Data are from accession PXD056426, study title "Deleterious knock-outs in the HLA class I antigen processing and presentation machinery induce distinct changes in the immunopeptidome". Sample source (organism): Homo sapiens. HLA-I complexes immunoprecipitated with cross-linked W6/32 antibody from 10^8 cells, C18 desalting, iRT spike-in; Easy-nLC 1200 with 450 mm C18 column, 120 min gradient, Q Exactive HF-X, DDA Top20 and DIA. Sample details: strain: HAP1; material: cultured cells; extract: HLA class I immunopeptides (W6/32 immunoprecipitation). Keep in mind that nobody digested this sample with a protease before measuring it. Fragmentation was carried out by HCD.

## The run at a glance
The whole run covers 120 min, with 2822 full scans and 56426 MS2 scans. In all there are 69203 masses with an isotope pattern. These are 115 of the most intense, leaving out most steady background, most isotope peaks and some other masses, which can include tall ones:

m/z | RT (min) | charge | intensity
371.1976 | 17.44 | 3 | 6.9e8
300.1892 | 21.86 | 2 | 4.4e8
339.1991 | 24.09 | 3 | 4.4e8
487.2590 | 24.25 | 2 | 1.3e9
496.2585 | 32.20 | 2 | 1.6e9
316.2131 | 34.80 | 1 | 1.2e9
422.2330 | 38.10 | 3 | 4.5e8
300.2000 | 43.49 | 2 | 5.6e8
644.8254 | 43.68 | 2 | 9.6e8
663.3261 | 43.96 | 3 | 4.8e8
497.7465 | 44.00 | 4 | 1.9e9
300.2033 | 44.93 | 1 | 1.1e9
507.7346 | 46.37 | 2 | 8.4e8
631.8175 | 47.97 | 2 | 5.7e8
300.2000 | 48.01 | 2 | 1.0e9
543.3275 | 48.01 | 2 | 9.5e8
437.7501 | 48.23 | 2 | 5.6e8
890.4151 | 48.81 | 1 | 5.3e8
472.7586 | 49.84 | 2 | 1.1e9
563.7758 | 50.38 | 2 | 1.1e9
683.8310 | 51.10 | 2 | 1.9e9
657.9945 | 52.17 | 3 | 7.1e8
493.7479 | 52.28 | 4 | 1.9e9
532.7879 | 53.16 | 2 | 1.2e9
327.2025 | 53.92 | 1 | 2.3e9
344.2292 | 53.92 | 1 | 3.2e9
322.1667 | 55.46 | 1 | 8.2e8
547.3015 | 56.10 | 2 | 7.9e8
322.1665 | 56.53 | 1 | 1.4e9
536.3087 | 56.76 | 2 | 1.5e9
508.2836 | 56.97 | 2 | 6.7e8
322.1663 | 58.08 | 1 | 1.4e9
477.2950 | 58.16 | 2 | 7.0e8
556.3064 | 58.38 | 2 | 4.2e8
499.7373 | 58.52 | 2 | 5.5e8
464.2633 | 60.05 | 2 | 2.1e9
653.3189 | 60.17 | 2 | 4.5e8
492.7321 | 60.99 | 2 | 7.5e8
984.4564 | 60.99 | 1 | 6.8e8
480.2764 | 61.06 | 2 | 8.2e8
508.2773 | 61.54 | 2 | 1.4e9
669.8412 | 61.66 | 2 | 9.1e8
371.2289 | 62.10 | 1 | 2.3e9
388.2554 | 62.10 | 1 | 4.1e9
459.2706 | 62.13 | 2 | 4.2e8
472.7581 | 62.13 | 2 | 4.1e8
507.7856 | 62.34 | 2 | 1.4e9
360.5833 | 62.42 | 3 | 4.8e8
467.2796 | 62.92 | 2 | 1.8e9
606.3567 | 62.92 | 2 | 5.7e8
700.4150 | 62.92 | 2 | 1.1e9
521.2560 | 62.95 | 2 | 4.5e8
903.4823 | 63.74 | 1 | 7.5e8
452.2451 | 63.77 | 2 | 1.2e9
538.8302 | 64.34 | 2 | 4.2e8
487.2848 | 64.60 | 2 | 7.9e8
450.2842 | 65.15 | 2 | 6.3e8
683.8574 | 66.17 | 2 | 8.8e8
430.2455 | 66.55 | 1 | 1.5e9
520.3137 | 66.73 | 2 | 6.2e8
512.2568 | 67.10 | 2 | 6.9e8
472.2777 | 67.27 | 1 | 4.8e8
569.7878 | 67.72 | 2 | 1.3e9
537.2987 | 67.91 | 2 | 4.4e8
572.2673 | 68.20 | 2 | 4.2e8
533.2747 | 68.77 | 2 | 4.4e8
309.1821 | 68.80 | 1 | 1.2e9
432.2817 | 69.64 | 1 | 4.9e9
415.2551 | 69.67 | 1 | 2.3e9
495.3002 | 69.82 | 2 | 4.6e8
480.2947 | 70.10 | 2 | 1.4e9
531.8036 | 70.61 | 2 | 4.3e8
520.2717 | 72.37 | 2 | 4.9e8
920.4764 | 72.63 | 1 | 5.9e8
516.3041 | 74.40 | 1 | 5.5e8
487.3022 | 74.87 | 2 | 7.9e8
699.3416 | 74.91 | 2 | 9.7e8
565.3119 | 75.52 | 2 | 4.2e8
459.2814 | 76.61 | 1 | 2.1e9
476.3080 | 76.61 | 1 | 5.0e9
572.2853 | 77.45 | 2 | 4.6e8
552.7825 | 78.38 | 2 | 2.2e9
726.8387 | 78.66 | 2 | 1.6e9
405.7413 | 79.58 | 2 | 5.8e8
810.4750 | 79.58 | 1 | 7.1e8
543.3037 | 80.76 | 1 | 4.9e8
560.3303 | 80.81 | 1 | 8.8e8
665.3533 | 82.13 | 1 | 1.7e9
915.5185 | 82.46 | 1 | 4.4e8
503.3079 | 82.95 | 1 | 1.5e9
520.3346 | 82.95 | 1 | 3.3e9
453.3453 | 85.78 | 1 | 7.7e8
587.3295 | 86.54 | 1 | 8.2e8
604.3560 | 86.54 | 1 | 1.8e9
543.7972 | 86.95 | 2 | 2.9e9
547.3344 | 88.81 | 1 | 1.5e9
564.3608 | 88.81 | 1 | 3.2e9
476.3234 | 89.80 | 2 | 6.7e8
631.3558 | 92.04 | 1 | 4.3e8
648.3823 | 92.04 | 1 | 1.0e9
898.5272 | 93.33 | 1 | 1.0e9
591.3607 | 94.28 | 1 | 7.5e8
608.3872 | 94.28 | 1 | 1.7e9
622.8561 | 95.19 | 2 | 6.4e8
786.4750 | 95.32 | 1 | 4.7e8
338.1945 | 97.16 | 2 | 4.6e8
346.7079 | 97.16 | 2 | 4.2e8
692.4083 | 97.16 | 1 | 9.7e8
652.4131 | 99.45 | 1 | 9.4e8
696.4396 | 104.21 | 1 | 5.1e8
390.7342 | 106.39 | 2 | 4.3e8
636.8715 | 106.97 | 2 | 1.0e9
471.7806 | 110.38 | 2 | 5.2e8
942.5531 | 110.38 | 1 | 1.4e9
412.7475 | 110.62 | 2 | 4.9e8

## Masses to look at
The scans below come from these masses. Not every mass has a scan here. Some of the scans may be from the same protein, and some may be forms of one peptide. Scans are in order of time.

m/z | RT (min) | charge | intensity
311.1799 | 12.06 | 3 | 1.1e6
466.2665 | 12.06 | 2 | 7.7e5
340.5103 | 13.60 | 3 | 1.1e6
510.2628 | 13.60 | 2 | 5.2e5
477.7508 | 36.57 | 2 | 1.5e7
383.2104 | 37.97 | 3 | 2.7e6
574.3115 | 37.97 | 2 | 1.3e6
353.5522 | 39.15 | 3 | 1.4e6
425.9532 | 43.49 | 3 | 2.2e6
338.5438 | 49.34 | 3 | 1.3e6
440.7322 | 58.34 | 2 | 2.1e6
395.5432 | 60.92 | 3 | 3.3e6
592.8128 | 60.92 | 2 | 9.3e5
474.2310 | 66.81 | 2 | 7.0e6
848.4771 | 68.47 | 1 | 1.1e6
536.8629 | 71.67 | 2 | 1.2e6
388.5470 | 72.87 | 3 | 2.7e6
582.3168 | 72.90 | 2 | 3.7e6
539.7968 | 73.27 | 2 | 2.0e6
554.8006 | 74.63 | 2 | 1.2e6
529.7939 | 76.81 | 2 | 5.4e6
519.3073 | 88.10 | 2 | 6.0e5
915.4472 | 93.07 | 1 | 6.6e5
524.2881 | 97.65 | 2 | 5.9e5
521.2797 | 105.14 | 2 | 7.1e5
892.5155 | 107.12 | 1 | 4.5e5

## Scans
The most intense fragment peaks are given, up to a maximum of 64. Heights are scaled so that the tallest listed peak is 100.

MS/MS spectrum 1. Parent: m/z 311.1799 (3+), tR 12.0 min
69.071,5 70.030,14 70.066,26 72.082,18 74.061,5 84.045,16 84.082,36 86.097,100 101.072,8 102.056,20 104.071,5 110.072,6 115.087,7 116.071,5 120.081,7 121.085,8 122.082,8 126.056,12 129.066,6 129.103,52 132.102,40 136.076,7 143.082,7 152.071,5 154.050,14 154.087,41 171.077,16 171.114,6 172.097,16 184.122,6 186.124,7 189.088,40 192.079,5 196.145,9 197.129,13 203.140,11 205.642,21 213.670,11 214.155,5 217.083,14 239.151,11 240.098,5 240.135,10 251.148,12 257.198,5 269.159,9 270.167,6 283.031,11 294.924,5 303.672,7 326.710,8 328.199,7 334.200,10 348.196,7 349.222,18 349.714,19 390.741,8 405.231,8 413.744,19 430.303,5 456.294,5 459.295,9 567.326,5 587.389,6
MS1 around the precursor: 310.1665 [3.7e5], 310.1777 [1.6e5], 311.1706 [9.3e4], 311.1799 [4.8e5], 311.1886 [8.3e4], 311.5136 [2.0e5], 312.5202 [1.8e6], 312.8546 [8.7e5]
Explained peaks: 84.045 is E-H2O immonium | 84.082 is K-NH3 immonium | 86.097 is L/I immonium | 101.072 is Q immonium | 102.056 is E immonium | 132.102 is y(1) | 189.088 is a(2) | 203.140 is y(2) | 217.083 is b(2) | 328.199 is internal GKAA | 349.714 is y(7)-NH3^2 | 413.744 is y(8)-H2O^2 | 459.295 is y(5) | 587.389 is y(6)
Candidate: SEQKGKAAL
Confidence: high
Also possible: none found
Protein: Cytospin-A (SPECC1L, Q69YQ0)

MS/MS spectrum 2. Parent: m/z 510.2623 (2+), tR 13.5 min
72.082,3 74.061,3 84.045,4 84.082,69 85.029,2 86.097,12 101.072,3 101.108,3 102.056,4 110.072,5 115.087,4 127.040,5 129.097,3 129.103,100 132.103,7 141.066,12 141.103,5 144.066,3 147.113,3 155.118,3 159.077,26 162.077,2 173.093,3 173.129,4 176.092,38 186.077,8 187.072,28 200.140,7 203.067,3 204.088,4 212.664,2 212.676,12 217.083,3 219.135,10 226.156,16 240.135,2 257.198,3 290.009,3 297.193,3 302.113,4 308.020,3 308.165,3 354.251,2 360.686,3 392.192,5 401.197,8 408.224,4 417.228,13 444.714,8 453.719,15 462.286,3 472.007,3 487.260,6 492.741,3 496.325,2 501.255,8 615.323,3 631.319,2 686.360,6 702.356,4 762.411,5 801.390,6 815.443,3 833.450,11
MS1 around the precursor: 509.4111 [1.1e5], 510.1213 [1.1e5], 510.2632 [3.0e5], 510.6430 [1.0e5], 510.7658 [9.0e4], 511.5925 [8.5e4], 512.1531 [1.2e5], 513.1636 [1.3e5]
Explained peaks: 84.045 is E-H2O immonium | 84.082 is K-NH3 immonium | 86.097 is L/I immonium | 101.108 is K immonium | 102.056 is E immonium | 132.103 is y(1) | 159.077 is a(2) | 187.072 is b(2) | 219.135 is y(2) | 392.192 is b(8)-H2O^2 | 401.197 is b(8)^2 | 408.224 is y(8)-H2O^2 | 417.228 is y(8)^2 | 444.714 is b(9)^2 | 501.255 is prec-H2O^2 | 686.360 is b(7) | 762.411 is y(7) | 801.390 is b(8) | 815.443 is y(8)-H2O | 833.450 is y(8)
Candidate: GEAGRSKDSL
Confidence: high
Also possible: none found
Protein: Phosphatidylinositol-3,5-bisphosphate 3-phosphatase MTMR3 (MTMR3, Q13615)

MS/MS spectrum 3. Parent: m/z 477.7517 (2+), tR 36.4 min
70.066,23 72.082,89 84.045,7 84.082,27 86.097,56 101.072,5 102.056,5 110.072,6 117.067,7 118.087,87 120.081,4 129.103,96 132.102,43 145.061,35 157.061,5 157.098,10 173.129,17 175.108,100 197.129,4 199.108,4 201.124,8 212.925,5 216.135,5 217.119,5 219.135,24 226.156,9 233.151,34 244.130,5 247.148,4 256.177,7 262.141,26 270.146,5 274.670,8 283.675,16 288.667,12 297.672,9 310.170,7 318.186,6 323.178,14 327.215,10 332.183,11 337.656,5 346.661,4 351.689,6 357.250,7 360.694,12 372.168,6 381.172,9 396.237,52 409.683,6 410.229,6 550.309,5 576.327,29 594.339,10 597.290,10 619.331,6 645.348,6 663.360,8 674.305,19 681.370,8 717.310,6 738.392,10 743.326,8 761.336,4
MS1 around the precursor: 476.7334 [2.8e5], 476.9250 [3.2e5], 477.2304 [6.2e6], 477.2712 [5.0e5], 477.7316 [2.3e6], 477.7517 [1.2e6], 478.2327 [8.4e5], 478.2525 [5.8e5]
Explained peaks: 84.045 is Q-NH3 immonium | 84.082 is K-NH3 immonium | 86.097 is L/I immonium | 101.072 is Q immonium | 120.081 is F immonium | 132.102 is y(1) | 199.108 is b(2)-NH3 | 201.124 is y(2)-H2O | 216.135 is b(2) | 219.135 is y(2)
Candidate: KSFSQSASL
Confidence: low
Also possible: KAFSQSSSL, very low

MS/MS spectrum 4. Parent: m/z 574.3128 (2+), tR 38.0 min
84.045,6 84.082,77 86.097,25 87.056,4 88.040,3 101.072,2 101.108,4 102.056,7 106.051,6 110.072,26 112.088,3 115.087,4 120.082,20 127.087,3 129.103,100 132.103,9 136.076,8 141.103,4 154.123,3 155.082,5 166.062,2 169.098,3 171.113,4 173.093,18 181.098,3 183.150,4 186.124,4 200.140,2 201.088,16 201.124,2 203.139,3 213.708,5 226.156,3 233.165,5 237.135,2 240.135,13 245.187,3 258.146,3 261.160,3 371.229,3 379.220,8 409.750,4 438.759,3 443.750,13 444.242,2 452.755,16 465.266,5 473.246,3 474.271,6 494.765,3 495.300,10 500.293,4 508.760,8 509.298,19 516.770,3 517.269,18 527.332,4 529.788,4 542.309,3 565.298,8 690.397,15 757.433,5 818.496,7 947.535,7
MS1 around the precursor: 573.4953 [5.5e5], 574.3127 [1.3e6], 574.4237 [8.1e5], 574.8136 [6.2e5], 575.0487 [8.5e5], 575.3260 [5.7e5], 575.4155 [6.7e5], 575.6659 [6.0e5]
Explained peaks: 84.045 is E-H2O immonium | 84.082 is K-NH3 immonium | 86.097 is L/I immonium | 101.108 is K immonium | 102.056 is E immonium | 112.088 is R-NH3 immonium | 132.103 is y(1) | 136.076 is Y immonium | 173.093 is a(2) | 201.088 is b(2) | 203.139 is y(2) | 240.135 is internal PAA | 371.229 is y(4) | 409.750 is y(7)^2 | 465.266 is y(8)-H2O^2 | 473.246 is b(8)^2 | 474.271 is y(8)^2 | 508.760 is b(9)^2 | 527.332 is y(5) | 529.788 is y(9)-H2O^2 | 690.397 is y(6) | 818.496 is y(7) | 947.535 is y(8)
Candidate: AEEKYRPAAL
Confidence: high
Also possible: none found
Protein: Ubiquitin carboxyl-terminal hydrolase 34 (USP34, Q70CQ2)

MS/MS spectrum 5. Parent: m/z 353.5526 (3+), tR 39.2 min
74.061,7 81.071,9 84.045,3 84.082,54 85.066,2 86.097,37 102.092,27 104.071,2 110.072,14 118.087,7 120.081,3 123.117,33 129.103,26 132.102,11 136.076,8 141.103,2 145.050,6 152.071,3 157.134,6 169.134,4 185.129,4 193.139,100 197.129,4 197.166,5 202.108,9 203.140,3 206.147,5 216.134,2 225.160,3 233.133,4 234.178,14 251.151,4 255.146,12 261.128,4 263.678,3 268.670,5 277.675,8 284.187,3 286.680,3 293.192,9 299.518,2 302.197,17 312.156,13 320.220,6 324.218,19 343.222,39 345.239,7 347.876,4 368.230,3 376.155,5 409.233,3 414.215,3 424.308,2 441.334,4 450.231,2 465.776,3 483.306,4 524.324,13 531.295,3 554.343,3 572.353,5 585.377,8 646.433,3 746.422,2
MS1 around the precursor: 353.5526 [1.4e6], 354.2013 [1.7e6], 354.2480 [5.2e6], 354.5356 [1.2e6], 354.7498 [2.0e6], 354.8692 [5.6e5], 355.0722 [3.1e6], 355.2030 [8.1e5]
Explained peaks: 84.082 is K-NH3 immonium | 86.097 is L/I immonium | 110.072 is H immonium | 118.087 is y(1) | 136.076 is Y immonium | 225.160 is b(2)-NH3 | 255.146 is y(2) | 347.876 is prec-NH3^3 | 368.230 is y(3) | 409.233 is y(7)^2 | 465.776 is y(8)^2 | 531.295 is y(4) | 746.422 is y(6)
Candidate: KLASKYLHV
Confidence: high
Also possible: none found
Protein: Sorting nexin-2 (SNX2, O60749)

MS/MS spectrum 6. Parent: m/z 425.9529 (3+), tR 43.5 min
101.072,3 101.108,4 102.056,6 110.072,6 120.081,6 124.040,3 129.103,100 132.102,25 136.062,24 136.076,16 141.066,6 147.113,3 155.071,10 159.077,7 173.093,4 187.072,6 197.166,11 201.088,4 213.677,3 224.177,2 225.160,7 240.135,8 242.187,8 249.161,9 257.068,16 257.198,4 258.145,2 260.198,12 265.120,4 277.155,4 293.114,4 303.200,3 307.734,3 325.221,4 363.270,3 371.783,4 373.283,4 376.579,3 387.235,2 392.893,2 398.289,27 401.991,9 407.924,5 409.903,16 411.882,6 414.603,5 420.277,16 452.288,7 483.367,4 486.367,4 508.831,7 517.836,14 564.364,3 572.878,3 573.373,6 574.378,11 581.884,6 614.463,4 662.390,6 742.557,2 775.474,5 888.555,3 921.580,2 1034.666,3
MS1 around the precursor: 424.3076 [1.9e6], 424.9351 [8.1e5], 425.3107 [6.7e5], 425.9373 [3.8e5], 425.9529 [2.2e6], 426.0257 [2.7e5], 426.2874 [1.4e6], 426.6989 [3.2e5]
Explained peaks: 101.108 is a(1) | 102.056 is E immonium | 132.102 is y(1) | 136.076 is Y immonium | 224.177 is b(2)-H2O | 225.160 is b(2)-NH3 | 242.187 is b(2) | 260.198 is y(2) | 307.734 is y(5)^2 | 363.270 is y(6)-NH3^2 | 371.783 is y(6)^2 | 373.283 is y(3) | 420.277 is prec-NH3^3 | 452.288 is b(7)^2 | 483.367 is internal KKLL | 486.367 is y(4) | 508.831 is b(8)^2 | 517.836 is y(8)^2 | 564.364 is b(9)-NH3^2 | 572.878 is b(9)^2 | 574.378 is y(9)^2 | 614.463 is y(5) | 662.390 is b(5) | 742.557 is y(6) | 1034.666 is y(8)
Candidate: KLYEKKLLKL
Confidence: high
Also possible: none found
Protein: Lamina-associated polypeptide 2, isoform alpha (TMPO, P42166)

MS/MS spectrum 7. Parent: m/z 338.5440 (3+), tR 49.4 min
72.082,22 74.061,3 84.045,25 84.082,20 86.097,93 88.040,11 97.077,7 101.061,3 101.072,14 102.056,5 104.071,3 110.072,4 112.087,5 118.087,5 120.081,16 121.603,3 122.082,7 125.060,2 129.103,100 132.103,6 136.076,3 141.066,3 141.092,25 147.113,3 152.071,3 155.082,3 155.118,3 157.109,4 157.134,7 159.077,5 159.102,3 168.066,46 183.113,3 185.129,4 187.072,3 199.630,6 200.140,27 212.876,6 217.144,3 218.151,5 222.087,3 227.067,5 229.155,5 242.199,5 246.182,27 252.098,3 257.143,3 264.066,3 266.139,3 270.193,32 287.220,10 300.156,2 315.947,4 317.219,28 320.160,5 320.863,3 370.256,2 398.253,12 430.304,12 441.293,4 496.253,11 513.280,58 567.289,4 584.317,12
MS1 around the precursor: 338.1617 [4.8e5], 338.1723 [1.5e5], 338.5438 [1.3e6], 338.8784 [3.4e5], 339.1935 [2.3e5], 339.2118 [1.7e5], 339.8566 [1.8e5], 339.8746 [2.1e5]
Explained peaks: 72.082 is V immonium | 84.045 is Q-NH3 immonium | 84.082 is K-NH3 immonium | 86.097 is L/I immonium | 88.040 is D immonium | 101.072 is Q immonium | 112.087 is R-NH3 immonium | 118.087 is y(1) | 157.134 is internal AI-CO | 159.077 is internal DA-CO | 185.129 is internal AI | 187.072 is internal DA | 199.630 is b(3)^2 | 200.140 is internal AK | 229.155 is y(2)-NH3 | 242.199 is a(2) | 246.182 is y(2) | 257.143 is b(4)^2 | 270.193 is b(2) | 300.156 is internal DAI | 317.219 is y(3) | 370.256 is a(3) | 398.253 is b(3) | 430.304 is y(4) | 496.253 is b(4)-NH3 | 513.280 is b(4) | 567.289 is b(5)-NH3 | 584.317 is b(5)
Candidate: RLQDAIAKV
Confidence: high
Also possible: none found
Protein: Cytospin-A (SPECC1L, Q69YQ0)

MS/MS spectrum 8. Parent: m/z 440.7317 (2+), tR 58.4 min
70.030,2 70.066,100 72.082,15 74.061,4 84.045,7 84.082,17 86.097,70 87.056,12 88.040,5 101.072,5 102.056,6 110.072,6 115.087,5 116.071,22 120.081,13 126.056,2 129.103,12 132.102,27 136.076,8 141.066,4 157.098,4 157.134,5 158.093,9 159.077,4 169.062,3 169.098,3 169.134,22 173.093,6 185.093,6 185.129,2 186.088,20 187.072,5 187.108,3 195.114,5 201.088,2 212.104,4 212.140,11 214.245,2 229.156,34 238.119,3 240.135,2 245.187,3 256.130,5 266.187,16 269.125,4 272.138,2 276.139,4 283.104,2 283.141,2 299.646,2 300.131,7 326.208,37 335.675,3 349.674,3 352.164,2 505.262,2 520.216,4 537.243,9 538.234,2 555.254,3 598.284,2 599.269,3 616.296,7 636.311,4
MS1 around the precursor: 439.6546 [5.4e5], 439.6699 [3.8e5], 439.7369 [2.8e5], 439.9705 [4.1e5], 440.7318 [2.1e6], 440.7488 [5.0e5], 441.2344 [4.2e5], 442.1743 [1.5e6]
Explained peaks: 70.066 is P immonium | 86.097 is L/I immonium | 87.056 is a(1) | 132.102 is y(1) | 141.066 is internal AS-H2O | 157.098 is internal SP-CO | 158.093 is a(2) | 159.077 is internal AS | 169.062 is b(2)-NH3 | 169.098 is internal PA | 185.093 is internal SP | 186.088 is b(2) | 195.114 is internal PP | 212.104 is internal NP | 229.156 is y(2) | 238.119 is internal PAS-H2O | 256.130 is internal PAS | 272.138 is a(3) | 283.104 is b(3)-NH3 | 283.141 is internal ANP | 300.131 is b(3) | 326.208 is y(3) | 537.243 is b(6)-H2O | 555.254 is b(6)
Candidate: NANPASPPL
Confidence: fairly high
Also possible: none found
Protein: Aminoacyl tRNA synthase complex-interacting multifunctional protein 2 (AIMP2, Q13155)

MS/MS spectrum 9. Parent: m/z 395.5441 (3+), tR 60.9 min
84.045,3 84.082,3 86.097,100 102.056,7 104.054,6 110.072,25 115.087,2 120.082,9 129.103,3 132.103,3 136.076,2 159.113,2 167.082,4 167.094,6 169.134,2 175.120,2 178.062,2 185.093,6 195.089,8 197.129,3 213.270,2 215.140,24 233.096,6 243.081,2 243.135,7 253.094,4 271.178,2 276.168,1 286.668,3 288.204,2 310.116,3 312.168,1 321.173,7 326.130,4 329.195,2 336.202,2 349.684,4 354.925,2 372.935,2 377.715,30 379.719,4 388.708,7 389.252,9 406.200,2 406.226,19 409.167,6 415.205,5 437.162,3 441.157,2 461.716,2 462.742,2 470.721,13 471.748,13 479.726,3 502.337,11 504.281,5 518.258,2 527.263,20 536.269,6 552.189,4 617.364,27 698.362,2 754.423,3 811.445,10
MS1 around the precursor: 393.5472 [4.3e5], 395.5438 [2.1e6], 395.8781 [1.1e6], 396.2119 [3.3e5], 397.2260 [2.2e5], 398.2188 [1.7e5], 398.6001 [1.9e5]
Explained peaks: 84.045 is E-H2O immonium | 86.097 is L/I immonium | 102.056 is E immonium | 104.054 is M immonium | 110.072 is H immonium | 132.103 is y(1) | 167.094 is internal GH-CO | 195.089 is internal GH | 215.140 is a(2) | 243.135 is b(2) | 253.094 is internal HD | 271.178 is y(2)-NH3 | 288.204 is y(2) | 310.116 is internal GHD | 326.130 is internal MGH | 377.715 is y(6)^2 | 389.252 is y(3) | 406.226 is y(7)^2 | 441.157 is internal MGHD | 462.742 is y(8)-H2O^2 | 471.748 is y(8)^2 | 502.337 is y(4) | 518.258 is b(9)-H2O^2 | 527.263 is b(9)^2 | 536.269 is y(9)^2 | 617.364 is y(5) | 754.423 is y(6) | 811.445 is y(7)
Candidate: LEMGHDITRL
Confidence: high
Also possible: none found
Protein: DNA-directed RNA polymerase II subunit RPB1 (POLR2A, P24928)

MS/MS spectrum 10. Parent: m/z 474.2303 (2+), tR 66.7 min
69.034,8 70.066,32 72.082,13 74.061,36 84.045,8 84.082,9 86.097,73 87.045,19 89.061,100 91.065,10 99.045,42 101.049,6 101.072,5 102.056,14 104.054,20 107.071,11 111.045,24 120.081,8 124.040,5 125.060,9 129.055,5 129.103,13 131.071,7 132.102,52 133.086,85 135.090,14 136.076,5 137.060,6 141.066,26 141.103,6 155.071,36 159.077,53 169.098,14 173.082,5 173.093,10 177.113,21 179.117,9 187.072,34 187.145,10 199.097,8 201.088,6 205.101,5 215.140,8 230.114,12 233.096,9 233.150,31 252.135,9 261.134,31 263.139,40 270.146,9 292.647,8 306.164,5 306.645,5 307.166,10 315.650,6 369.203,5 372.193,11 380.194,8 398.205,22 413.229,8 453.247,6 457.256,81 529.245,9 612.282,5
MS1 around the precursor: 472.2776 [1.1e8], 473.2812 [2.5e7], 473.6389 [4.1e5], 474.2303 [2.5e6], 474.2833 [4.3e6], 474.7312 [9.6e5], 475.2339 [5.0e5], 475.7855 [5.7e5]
Explained peaks: 70.066 is P immonium | 74.061 is T immonium | 84.045 is E-H2O immonium | 86.097 is L/I immonium | 101.072 is Q immonium | 102.056 is E immonium | 104.054 is M immonium | 132.102 is y(1) | 159.077 is a(2) | 187.072 is b(2) | 215.140 is y(2)-H2O | 233.150 is y(2) | 252.135 is internal PAT-H2O | 270.146 is internal PAT | 398.205 is internal PATQ | 529.245 is internal PATQM
Candidate: GEPATQMTL
Confidence: fairly high
Also possible: none found
Protein: DNA-directed RNA polymerase II subunit RPB1 (POLR2A, P24928)

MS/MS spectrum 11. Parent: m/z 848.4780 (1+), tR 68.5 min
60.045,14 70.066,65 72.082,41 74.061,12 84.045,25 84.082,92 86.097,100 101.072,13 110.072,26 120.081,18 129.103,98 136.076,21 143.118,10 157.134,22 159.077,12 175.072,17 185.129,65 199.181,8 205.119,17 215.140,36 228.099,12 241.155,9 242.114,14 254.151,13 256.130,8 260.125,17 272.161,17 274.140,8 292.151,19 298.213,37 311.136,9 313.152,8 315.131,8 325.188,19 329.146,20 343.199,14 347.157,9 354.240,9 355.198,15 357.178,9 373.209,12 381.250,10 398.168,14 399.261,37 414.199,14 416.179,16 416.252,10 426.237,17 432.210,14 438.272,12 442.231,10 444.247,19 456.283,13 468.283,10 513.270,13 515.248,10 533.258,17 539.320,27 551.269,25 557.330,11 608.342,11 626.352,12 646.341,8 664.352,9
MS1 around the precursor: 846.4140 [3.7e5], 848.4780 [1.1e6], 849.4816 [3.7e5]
Explained peaks: 60.045 is S immonium | 72.082 is V immonium | 74.061 is T immonium | 86.097 is L/I immonium | 157.134 is a(2) | 185.129 is b(2) | 205.119 is y(2) | 242.114 is internal TGT-H2O | 254.151 is internal LTG-H2O | 260.125 is internal TGT | 272.161 is internal LTG | 274.140 is y(3)-H2O | 292.151 is y(3) | 298.213 is b(3) | 347.157 is internal TGTS | 373.209 is internal LTGT | 381.250 is b(4)-H2O | 399.261 is b(4) | 432.210 is y(5)-H2O | 438.272 is b(5)-H2O | 456.283 is b(5) | 533.258 is y(6)-H2O | 539.320 is b(6)-H2O | 551.269 is y(6) | 557.330 is b(6) | 626.352 is b(7)-H2O | 646.341 is y(7)-H2O | 664.352 is y(7)
Candidate: ALLTGTSSV
Confidence: high
Also possible: none found
Protein: Peroxisomal ATPase PEX6 (PEX6, Q13608)

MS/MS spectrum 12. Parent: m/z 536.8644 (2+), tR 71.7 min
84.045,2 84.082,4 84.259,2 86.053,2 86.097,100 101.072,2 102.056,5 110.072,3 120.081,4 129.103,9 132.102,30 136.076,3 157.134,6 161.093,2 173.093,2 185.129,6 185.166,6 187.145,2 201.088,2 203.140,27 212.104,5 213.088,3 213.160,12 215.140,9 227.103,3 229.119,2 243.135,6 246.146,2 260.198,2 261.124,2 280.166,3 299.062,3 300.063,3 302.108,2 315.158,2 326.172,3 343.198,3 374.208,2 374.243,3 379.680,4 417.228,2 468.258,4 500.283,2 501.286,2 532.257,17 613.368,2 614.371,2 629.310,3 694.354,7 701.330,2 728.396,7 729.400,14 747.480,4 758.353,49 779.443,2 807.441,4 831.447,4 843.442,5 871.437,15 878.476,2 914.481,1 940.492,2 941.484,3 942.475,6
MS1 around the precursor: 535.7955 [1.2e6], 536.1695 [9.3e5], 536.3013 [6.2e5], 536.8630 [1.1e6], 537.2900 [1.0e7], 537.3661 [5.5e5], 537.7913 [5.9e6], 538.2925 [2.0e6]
Explained peaks: -
Candidate: no confident match
Seems to contain ions of: RETILDPNL (2+), giving 132.102 is y(1) | 246.146 is y(2) | 343.198 is y(3) | 500.283 is b(4) | 613.368 is b(5) | 728.396 is b(6) | 914.481 is y(8)

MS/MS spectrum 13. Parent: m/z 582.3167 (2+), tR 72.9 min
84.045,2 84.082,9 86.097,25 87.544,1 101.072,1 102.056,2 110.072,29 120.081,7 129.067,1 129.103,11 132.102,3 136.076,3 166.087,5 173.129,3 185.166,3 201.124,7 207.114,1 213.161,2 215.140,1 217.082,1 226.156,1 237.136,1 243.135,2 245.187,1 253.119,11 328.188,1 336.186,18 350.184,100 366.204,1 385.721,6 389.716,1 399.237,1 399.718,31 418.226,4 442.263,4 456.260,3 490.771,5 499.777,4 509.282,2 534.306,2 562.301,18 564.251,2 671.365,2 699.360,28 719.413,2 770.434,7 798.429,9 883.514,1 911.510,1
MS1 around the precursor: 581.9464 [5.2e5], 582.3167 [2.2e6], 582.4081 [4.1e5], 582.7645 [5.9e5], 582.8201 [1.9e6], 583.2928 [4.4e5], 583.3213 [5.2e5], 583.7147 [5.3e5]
Explained peaks: 84.045 is E-H2O immonium | 86.097 is L/I immonium | 102.056 is E immonium | 110.072 is H immonium | 120.081 is F immonium | 136.076 is Y immonium | 166.087 is y(1) | 173.129 is internal IS-CO | 185.166 is internal VI-CO | 201.124 is internal IS | 213.161 is internal VI | 215.140 is internal EL-CO | 237.136 is internal HV | 243.135 is internal EL | 253.119 is y(2) | 350.184 is b(5)^2 | 366.204 is y(3) | 399.237 is b(3) | 399.718 is b(6)^2 | 456.260 is b(7)^2 | 490.771 is b(8)-H2O^2 | 499.777 is b(8)^2 | 534.306 is a(4) | 562.301 is b(4) | 671.365 is a(5) | 699.360 is b(5) | 770.434 is a(6) | 798.429 is b(6) | 883.514 is a(7) | 911.510 is b(7)
Candidate: RELYHVISF
Confidence: high
Also possible: none found
Protein: DNA-directed RNA polymerase II subunit RPB1 (POLR2A, P24928)

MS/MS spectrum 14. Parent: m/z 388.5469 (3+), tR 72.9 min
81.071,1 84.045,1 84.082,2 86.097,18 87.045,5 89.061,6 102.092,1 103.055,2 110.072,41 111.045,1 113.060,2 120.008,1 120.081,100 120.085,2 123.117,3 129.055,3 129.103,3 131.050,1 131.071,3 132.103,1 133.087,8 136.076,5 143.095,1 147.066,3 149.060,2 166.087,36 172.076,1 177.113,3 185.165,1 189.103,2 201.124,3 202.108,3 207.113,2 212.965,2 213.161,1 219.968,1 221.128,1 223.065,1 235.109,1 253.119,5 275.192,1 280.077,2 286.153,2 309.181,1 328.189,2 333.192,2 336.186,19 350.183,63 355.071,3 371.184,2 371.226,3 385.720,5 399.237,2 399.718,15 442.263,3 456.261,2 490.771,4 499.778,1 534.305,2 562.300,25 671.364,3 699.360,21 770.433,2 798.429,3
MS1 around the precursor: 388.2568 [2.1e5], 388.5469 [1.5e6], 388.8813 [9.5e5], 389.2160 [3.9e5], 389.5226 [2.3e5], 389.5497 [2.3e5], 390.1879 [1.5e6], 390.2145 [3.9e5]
Same neutral mass as scan 13, in a different charge state and at about the same time. Recurring here: that scan's b(5), b(5)^2, b(6), b(6)^2, b(7)^2, b(8)^2, y(1) and y(2).
Explained peaks: 84.045 is E-H2O immonium | 86.097 is L/I immonium | 110.072 is H immonium | 120.081 is F immonium | 136.076 is Y immonium | 166.087 is y(1) | 185.165 is internal VI-CO | 201.124 is internal IS | 213.161 is internal VI | 235.109 is y(2)-H2O | 253.119 is y(2) | 286.153 is b(2) | 350.183 is b(5)^2 | 399.237 is b(3) | 399.718 is b(6)^2 | 456.261 is b(7)^2 | 490.771 is b(8)-H2O^2 | 499.778 is b(8)^2 | 534.305 is a(4) | 562.300 is b(4) | 671.364 is a(5) | 699.360 is b(5) | 770.433 is a(6) | 798.429 is b(6)
Candidate: RELYHVISF
Confidence: high
Also possible: none found
Protein: DNA-directed RNA polymerase II subunit RPB1 (POLR2A, P24928)

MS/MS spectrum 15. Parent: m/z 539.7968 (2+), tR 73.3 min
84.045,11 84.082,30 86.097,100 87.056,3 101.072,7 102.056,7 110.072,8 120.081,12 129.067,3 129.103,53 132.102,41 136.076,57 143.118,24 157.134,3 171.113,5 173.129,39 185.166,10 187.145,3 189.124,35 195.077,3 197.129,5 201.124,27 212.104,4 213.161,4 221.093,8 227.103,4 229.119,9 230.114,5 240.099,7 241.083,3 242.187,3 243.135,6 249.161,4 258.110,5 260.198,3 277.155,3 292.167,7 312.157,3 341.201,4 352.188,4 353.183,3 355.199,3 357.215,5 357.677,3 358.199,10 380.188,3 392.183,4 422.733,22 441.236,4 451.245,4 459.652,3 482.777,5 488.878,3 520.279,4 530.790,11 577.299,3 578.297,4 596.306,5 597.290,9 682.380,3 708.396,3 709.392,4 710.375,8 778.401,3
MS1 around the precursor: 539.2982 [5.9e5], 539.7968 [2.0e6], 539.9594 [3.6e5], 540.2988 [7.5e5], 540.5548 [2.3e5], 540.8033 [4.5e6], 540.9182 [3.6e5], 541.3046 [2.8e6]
Explained peaks: 84.045 is E-H2O immonium | 84.082 is K-NH3 immonium | 86.097 is L/I immonium | 101.072 is a(1) | 102.056 is E immonium | 132.102 is y(1) | 136.076 is Y immonium | 171.113 is y(2)-H2O | 189.124 is y(2) | 201.124 is internal DI-CO | 221.093 is internal YG | 229.119 is internal DI | 230.114 is a(2) | 240.099 is b(2)-H2O | 241.083 is b(2)-NH3 | 242.187 is internal IK | 243.135 is internal EI | 249.161 is internal IY-CO | 258.110 is b(2) | 277.155 is internal IY | 352.188 is y(3) | 353.183 is b(3)-H2O | 355.199 is b(6)-H2O^2 | 357.215 is internal IKD | 392.183 is internal DIY | 520.279 is internal KDIY | 530.790 is prec-H2O^2 | 596.306 is b(5)-H2O | 597.290 is b(5)-NH3 | 708.396 is y(6) | 709.392 is b(6)-H2O | 710.375 is b(6)-NH3
Candidate: QEIKDIYGL
Confidence: high
Also possible: none found
Protein: Lipid droplet-associated hydrolase (LDAH, Q9H6V9)

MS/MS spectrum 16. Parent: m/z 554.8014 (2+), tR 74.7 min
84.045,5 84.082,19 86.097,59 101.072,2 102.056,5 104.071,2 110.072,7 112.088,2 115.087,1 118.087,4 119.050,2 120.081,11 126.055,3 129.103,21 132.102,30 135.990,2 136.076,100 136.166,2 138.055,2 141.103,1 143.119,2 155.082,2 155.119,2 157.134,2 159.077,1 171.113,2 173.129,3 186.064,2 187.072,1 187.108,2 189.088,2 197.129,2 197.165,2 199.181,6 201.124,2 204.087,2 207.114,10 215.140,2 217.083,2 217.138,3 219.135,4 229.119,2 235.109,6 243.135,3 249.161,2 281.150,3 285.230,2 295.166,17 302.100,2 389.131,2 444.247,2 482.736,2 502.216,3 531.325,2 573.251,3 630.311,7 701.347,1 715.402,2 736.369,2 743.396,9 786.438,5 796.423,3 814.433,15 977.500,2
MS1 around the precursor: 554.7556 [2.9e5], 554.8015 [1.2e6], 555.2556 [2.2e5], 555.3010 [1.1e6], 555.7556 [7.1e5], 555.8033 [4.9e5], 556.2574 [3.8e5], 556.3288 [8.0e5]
Explained peaks: 84.045 is E-H2O immonium | 84.082 is K-NH3 immonium | 86.097 is L/I immonium | 102.056 is E immonium | 132.102 is y(1) | 136.076 is Y immonium | 143.119 is internal GI-CO | 159.077 is internal EG-CO | 171.113 is internal GI | 173.129 is internal IS-CO | 187.072 is internal EG | 201.124 is internal IS | 207.114 is internal AY-CO | 235.109 is internal AY | 295.166 is y(2) | 302.100 is internal DEG | 389.131 is internal SDEG | 444.247 is b(4) | 630.311 is b(6) | 715.402 is a(7) | 743.396 is b(7) | 786.438 is a(8) | 796.423 is b(8)-H2O | 814.433 is b(8) | 977.500 is b(9)
Candidate: KISDEGIAYL
Confidence: high
Also possible: none found
Protein: Replication factor C subunit 4 (RFC4, P35249)

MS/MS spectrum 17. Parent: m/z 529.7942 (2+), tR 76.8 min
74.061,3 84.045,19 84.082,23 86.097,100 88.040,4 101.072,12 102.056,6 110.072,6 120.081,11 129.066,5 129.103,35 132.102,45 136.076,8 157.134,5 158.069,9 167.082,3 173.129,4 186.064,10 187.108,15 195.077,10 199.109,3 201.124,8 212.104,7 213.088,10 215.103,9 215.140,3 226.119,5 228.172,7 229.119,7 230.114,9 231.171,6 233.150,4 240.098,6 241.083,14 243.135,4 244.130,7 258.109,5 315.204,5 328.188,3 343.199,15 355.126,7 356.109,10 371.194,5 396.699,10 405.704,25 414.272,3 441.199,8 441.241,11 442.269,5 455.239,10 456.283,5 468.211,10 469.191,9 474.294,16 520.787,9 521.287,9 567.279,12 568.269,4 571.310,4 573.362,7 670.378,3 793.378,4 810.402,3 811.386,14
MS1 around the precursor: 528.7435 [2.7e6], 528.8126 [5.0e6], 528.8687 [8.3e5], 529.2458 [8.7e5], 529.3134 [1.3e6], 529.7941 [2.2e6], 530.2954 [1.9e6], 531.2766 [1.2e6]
Explained peaks: 84.045 is E-H2O immonium | 84.082 is K-NH3 immonium | 86.097 is L/I immonium | 88.040 is D immonium | 101.072 is a(1) | 102.056 is E immonium | 132.102 is y(1) | 187.108 is internal DV-CO | 201.124 is internal DL-CO | 215.103 is internal DV | 228.172 is internal VK | 229.119 is internal DL | 230.114 is a(2) | 231.171 is y(2) | 240.098 is b(2)-H2O | 241.083 is b(2)-NH3 | 244.130 is internal KD | 258.109 is b(2) | 328.188 is y(3)-H2O | 343.199 is internal VKD | 355.126 is b(3)-H2O | 356.109 is b(3)-NH3 | 405.704 is b(7)-H2O^2 | 442.269 is internal VKDV | 455.239 is b(8)-H2O^2 | 456.283 is y(4)-H2O | 468.211 is b(4)-H2O | 469.191 is b(4)-NH3 | 474.294 is y(4) | 520.787 is prec-H2O^2 | 521.287 is prec-H2O^2 13C | 567.279 is b(5)-H2O | 568.269 is b(5)-NH3 | 573.362 is y(5) | 810.402 is b(7)-H2O | 811.386 is b(7)-NH3
Candidate: QEDLVKDVL
Confidence: high
Also possible: none found
Protein: DNA-directed RNA polymerase II subunit RPB1 (POLR2A, P24928)

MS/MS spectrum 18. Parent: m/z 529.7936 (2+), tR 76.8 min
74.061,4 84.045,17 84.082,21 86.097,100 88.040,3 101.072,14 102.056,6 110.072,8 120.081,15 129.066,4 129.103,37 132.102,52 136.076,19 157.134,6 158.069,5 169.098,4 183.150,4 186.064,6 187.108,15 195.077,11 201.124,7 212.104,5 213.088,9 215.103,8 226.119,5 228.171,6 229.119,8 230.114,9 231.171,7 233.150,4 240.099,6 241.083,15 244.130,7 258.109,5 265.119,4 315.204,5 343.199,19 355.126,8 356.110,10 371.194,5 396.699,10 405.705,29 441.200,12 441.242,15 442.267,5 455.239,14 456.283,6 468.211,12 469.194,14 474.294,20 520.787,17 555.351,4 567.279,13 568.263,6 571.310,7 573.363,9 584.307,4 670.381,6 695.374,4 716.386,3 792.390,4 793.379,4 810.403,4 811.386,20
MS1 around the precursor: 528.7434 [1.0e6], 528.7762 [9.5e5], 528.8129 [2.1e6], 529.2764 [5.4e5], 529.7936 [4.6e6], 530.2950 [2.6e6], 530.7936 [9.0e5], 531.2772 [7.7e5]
The same precursor as scan 17 and at about the same time. Shared peaks include that scan's b(2), y(1), y(2), y(4) and y(5).
Explained peaks: 84.045 is E-H2O immonium | 84.082 is K-NH3 immonium | 86.097 is L/I immonium | 88.040 is D immonium | 101.072 is a(1) | 102.056 is E immonium | 132.102 is y(1) | 187.108 is internal DV-CO | 201.124 is internal DL-CO | 215.103 is internal DV | 228.171 is internal VK | 229.119 is internal DL | 230.114 is a(2) | 231.171 is y(2) | 240.099 is b(2)-H2O | 241.083 is b(2)-NH3 | 244.130 is internal KD | 258.109 is b(2) | 343.199 is internal VKD | 355.126 is b(3)-H2O | 356.110 is b(3)-NH3 | 405.705 is b(7)-H2O^2 | 442.267 is internal VKDV | 455.239 is b(8)-H2O^2 | 456.283 is y(4)-H2O | 468.211 is b(4)-H2O | 469.194 is b(4)-NH3 | 474.294 is y(4) | 520.787 is prec-H2O^2 | 555.351 is y(5)-H2O | 567.279 is b(5)-H2O | 568.263 is b(5)-NH3 | 573.363 is y(5) | 695.374 is b(6)-H2O | 810.403 is b(7)-H2O | 811.386 is b(7)-NH3
Candidate: QEDLVKDVL
Confidence: high
Also possible: none found
Protein: DNA-directed RNA polymerase II subunit RPB1 (POLR2A, P24928)

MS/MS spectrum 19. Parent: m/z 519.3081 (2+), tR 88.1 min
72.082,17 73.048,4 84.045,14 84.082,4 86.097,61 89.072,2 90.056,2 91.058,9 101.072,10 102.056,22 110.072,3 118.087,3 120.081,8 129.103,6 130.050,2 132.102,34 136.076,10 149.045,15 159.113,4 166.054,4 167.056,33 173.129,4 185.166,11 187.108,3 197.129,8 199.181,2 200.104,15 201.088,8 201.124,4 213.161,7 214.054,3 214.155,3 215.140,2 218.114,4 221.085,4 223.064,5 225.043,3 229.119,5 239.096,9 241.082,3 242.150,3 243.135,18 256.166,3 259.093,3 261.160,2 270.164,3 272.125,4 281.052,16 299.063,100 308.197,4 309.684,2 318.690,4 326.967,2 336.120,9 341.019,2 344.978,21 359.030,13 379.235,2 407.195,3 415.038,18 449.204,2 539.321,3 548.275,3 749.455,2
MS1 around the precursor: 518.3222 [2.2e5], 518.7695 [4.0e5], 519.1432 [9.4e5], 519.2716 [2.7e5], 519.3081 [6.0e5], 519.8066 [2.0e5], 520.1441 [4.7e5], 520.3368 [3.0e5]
Explained peaks: 84.045 is Q-NH3 immonium | 86.097 is L/I immonium | 90.056 is y(1) | 101.072 is a(1) | 200.104 is y(2)-H2O | 201.088 is y(2)-NH3 | 214.155 is a(2) | 218.114 is y(2) | 242.150 is b(2) | 272.125 is y(3)-NH3 | 539.321 is b(5) | 749.455 is b(7)
Candidate: QLISPPLAQA
Confidence: fairly high
Also possible: none found
Protein: Lamina-associated polypeptide 2, isoform alpha (TMPO, P42166)

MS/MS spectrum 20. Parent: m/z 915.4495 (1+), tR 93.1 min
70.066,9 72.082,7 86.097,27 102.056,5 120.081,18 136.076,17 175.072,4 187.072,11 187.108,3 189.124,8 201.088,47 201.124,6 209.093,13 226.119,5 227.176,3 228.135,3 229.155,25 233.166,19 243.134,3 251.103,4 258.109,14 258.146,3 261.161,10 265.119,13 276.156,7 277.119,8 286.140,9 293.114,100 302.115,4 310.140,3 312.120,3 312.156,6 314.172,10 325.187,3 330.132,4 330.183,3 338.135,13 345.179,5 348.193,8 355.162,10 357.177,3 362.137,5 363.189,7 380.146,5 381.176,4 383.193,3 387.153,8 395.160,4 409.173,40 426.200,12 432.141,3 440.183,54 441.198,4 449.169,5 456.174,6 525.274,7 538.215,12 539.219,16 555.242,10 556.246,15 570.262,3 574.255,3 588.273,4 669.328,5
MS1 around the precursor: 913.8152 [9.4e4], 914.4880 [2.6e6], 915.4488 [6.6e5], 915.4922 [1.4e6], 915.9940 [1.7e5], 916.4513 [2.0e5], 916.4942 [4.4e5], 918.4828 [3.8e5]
Explained peaks: 86.097 is L/I immonium | 102.056 is E immonium | 120.081 is F immonium | 136.076 is Y immonium | 189.124 is y(2) | 258.146 is y(3)-H2O | 265.119 is a(2) | 276.156 is y(3) | 293.114 is b(2) | 330.183 is internal FIS-H2O | 345.179 is y(4)-H2O | 348.193 is internal FIS | 363.189 is y(4) | 440.183 is b(3)
Candidate: YEFISSGL
Confidence: high
Also possible: none found
Protein: E3 ubiquitin-protein ligase MARCHF7 (MARCHF7, Q9H992)

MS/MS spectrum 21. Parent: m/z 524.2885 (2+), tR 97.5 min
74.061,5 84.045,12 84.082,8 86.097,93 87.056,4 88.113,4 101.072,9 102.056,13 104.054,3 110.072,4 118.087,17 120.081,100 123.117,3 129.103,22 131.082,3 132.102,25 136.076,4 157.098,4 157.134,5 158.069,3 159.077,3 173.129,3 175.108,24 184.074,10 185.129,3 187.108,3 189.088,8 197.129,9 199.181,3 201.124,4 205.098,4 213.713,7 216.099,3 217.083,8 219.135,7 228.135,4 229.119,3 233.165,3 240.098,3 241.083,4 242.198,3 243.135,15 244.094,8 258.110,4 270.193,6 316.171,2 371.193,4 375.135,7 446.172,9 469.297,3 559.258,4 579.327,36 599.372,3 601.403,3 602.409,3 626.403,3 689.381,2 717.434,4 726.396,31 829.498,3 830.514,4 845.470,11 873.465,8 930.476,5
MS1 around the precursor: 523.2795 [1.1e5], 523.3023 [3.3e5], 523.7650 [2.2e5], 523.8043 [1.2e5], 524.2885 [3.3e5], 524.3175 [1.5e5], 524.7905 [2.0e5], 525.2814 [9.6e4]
Explained peaks: 86.097 is L/I immonium | 118.087 is y(1) | 120.081 is F immonium | 157.098 is y(2)-H2O | 175.108 is y(2) | 205.098 is internal FG | 242.198 is a(2) | 270.193 is b(2) | 579.327 is b(5) | 726.396 is b(6) | 845.470 is a(7) | 873.465 is b(7)
Candidate: RLPPDFFGV
Confidence: high
Also possible: none found
Protein: GATOR2 complex protein WDR24 (WDR24, Q96S15)

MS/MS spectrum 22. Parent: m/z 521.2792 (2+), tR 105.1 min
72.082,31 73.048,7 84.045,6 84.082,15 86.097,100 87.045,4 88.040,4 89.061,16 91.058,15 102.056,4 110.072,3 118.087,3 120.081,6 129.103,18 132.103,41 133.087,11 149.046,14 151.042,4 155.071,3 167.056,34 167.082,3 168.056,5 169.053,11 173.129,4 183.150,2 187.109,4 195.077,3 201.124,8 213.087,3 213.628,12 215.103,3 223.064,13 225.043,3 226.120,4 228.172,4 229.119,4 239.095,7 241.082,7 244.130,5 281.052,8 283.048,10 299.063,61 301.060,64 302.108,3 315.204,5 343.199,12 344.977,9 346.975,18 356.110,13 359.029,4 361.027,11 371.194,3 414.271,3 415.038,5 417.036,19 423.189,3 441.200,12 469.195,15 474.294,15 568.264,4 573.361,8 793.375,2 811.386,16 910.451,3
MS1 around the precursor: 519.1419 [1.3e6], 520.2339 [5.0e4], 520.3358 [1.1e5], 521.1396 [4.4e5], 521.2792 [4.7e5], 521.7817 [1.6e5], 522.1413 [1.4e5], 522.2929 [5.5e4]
Compared with scan 18, this peptide measures about 17.03 Da lighter. Shared peaks include scan 18's y(1), y(4) and y(5). Shifted by that mass: scan 18's b(2) to 241.082.
Explained peaks: 72.082 is V immonium | 84.045 is a(1) | 84.082 is K-NH3 immonium | 86.097 is L/I immonium | 88.040 is D immonium | 102.056 is E immonium | 132.103 is y(1) | 213.087 is a(2) | 241.082 is b(2) | 343.199 is internal VKD | 356.110 is b(3) | 441.200 is a(4) | 469.195 is b(4) | 474.294 is y(4) | 568.264 is b(5) | 573.361 is y(5) | 793.375 is b(7)-H2O | 811.386 is b(7) | 910.451 is b(8)
Candidate: (pyro)-QEDLVKDVL
Confidence: high
Also possible: none found
Protein: DNA-directed RNA polymerase II subunit RPB1 (POLR2A, P24928)

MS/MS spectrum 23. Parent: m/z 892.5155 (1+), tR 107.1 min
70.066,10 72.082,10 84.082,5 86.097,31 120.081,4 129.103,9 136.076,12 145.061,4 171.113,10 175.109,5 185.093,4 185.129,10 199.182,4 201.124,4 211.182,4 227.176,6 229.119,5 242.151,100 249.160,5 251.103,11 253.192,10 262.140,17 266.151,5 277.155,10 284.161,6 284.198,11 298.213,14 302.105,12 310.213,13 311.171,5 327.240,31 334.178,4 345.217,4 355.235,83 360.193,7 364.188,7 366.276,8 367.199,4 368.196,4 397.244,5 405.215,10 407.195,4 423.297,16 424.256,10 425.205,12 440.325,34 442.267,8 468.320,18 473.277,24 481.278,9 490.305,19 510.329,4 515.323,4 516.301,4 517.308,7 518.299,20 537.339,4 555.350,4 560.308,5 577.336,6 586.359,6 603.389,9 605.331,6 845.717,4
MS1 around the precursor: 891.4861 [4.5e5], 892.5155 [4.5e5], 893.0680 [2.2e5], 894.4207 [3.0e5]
Explained peaks: 72.082 is V immonium | 86.097 is L/I immonium | 136.076 is Y immonium | 145.061 is internal SG | 171.113 is b(2) | 175.109 is y(2) | 185.129 is internal LA | 199.182 is internal LL-CO | 227.176 is internal LL | 242.151 is b(3) | 249.160 is internal LY-CO | 251.103 is internal YS | 262.140 is y(3) | 277.155 is internal LY | 298.213 is internal LAL | 327.240 is a(4) | 355.235 is b(4) | 364.188 is internal LYS | 407.195 is y(4)-H2O | 425.205 is y(4) | 440.325 is a(5) | 468.320 is b(5)
Candidate: GLALLYSGV
Confidence: high
Also possible: none found
Protein: V-type proton ATPase 21 kDa proteolipid subunit c'' (ATP6V0B, Q99437)

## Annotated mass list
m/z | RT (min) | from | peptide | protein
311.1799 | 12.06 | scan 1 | SEQKGKAAL | SPECC1L
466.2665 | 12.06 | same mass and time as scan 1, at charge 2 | SEQKGKAAL | SPECC1L
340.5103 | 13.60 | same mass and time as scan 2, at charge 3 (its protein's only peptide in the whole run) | GEAGRSKDSL | MTMR3 (rests on one peptide)
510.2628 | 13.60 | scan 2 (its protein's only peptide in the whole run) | GEAGRSKDSL | MTMR3 (rests on one peptide)
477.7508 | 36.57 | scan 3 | KSFSQSASL (only a guess) | -
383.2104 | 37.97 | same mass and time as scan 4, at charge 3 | AEEKYRPAAL | USP34
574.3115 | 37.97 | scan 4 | AEEKYRPAAL | USP34
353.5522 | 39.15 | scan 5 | KLASKYLHV | SNX2
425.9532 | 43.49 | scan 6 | KLYEKKLLKL | TMPO
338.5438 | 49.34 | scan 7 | RLQDAIAKV | SPECC1L
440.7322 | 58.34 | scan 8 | NANPASPPL | AIMP2
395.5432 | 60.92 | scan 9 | LEMGHDITRL | POLR2A
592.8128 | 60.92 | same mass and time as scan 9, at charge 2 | LEMGHDITRL | POLR2A
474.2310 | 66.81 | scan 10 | GEPATQMTL | POLR2A
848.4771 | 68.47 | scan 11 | ALLTGTSSV | PEX6
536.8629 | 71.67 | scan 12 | unknown | -
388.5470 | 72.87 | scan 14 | RELYHVISF | POLR2A
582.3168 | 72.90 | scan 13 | RELYHVISF | POLR2A
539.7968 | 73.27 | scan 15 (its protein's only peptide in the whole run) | QEIKDIYGL | LDAH (rests on one peptide)
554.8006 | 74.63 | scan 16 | KISDEGIAYL | RFC4
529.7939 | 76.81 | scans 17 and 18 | QEDLVKDVL | POLR2A
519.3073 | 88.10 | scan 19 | QLISPPLAQA | TMPO
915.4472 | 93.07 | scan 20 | YEFISSGL | MARCHF7
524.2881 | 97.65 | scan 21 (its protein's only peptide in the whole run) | RLPPDFFGV | WDR24 (rests on one peptide)
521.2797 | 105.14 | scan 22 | (pyro)-QEDLVKDVL | POLR2A
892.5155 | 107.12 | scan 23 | GLALLYSGV | ATP6V0B

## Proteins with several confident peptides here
- Scans 1 and 7: 2 peptides of Cytospin-A (SPECC1L, Q69YQ0). These scans cover residues 550-558 and 639-647 of its 1117 residues.
- Scans 6 and 19: 2 peptides of Lamina-associated polypeptide 2, isoform alpha (TMPO, P42166). These scans cover residues 140-149 and 367-376 of its 694 residues.
- Scans 9, 10, 13, 14, 17, 18 and 22: 4 peptides of DNA-directed RNA polymerase II subunit RPB1 (POLR2A, P24928). These scans cover residues 658-667, 935-943, 1096-1104 and 1380-1388 of its 1970 residues.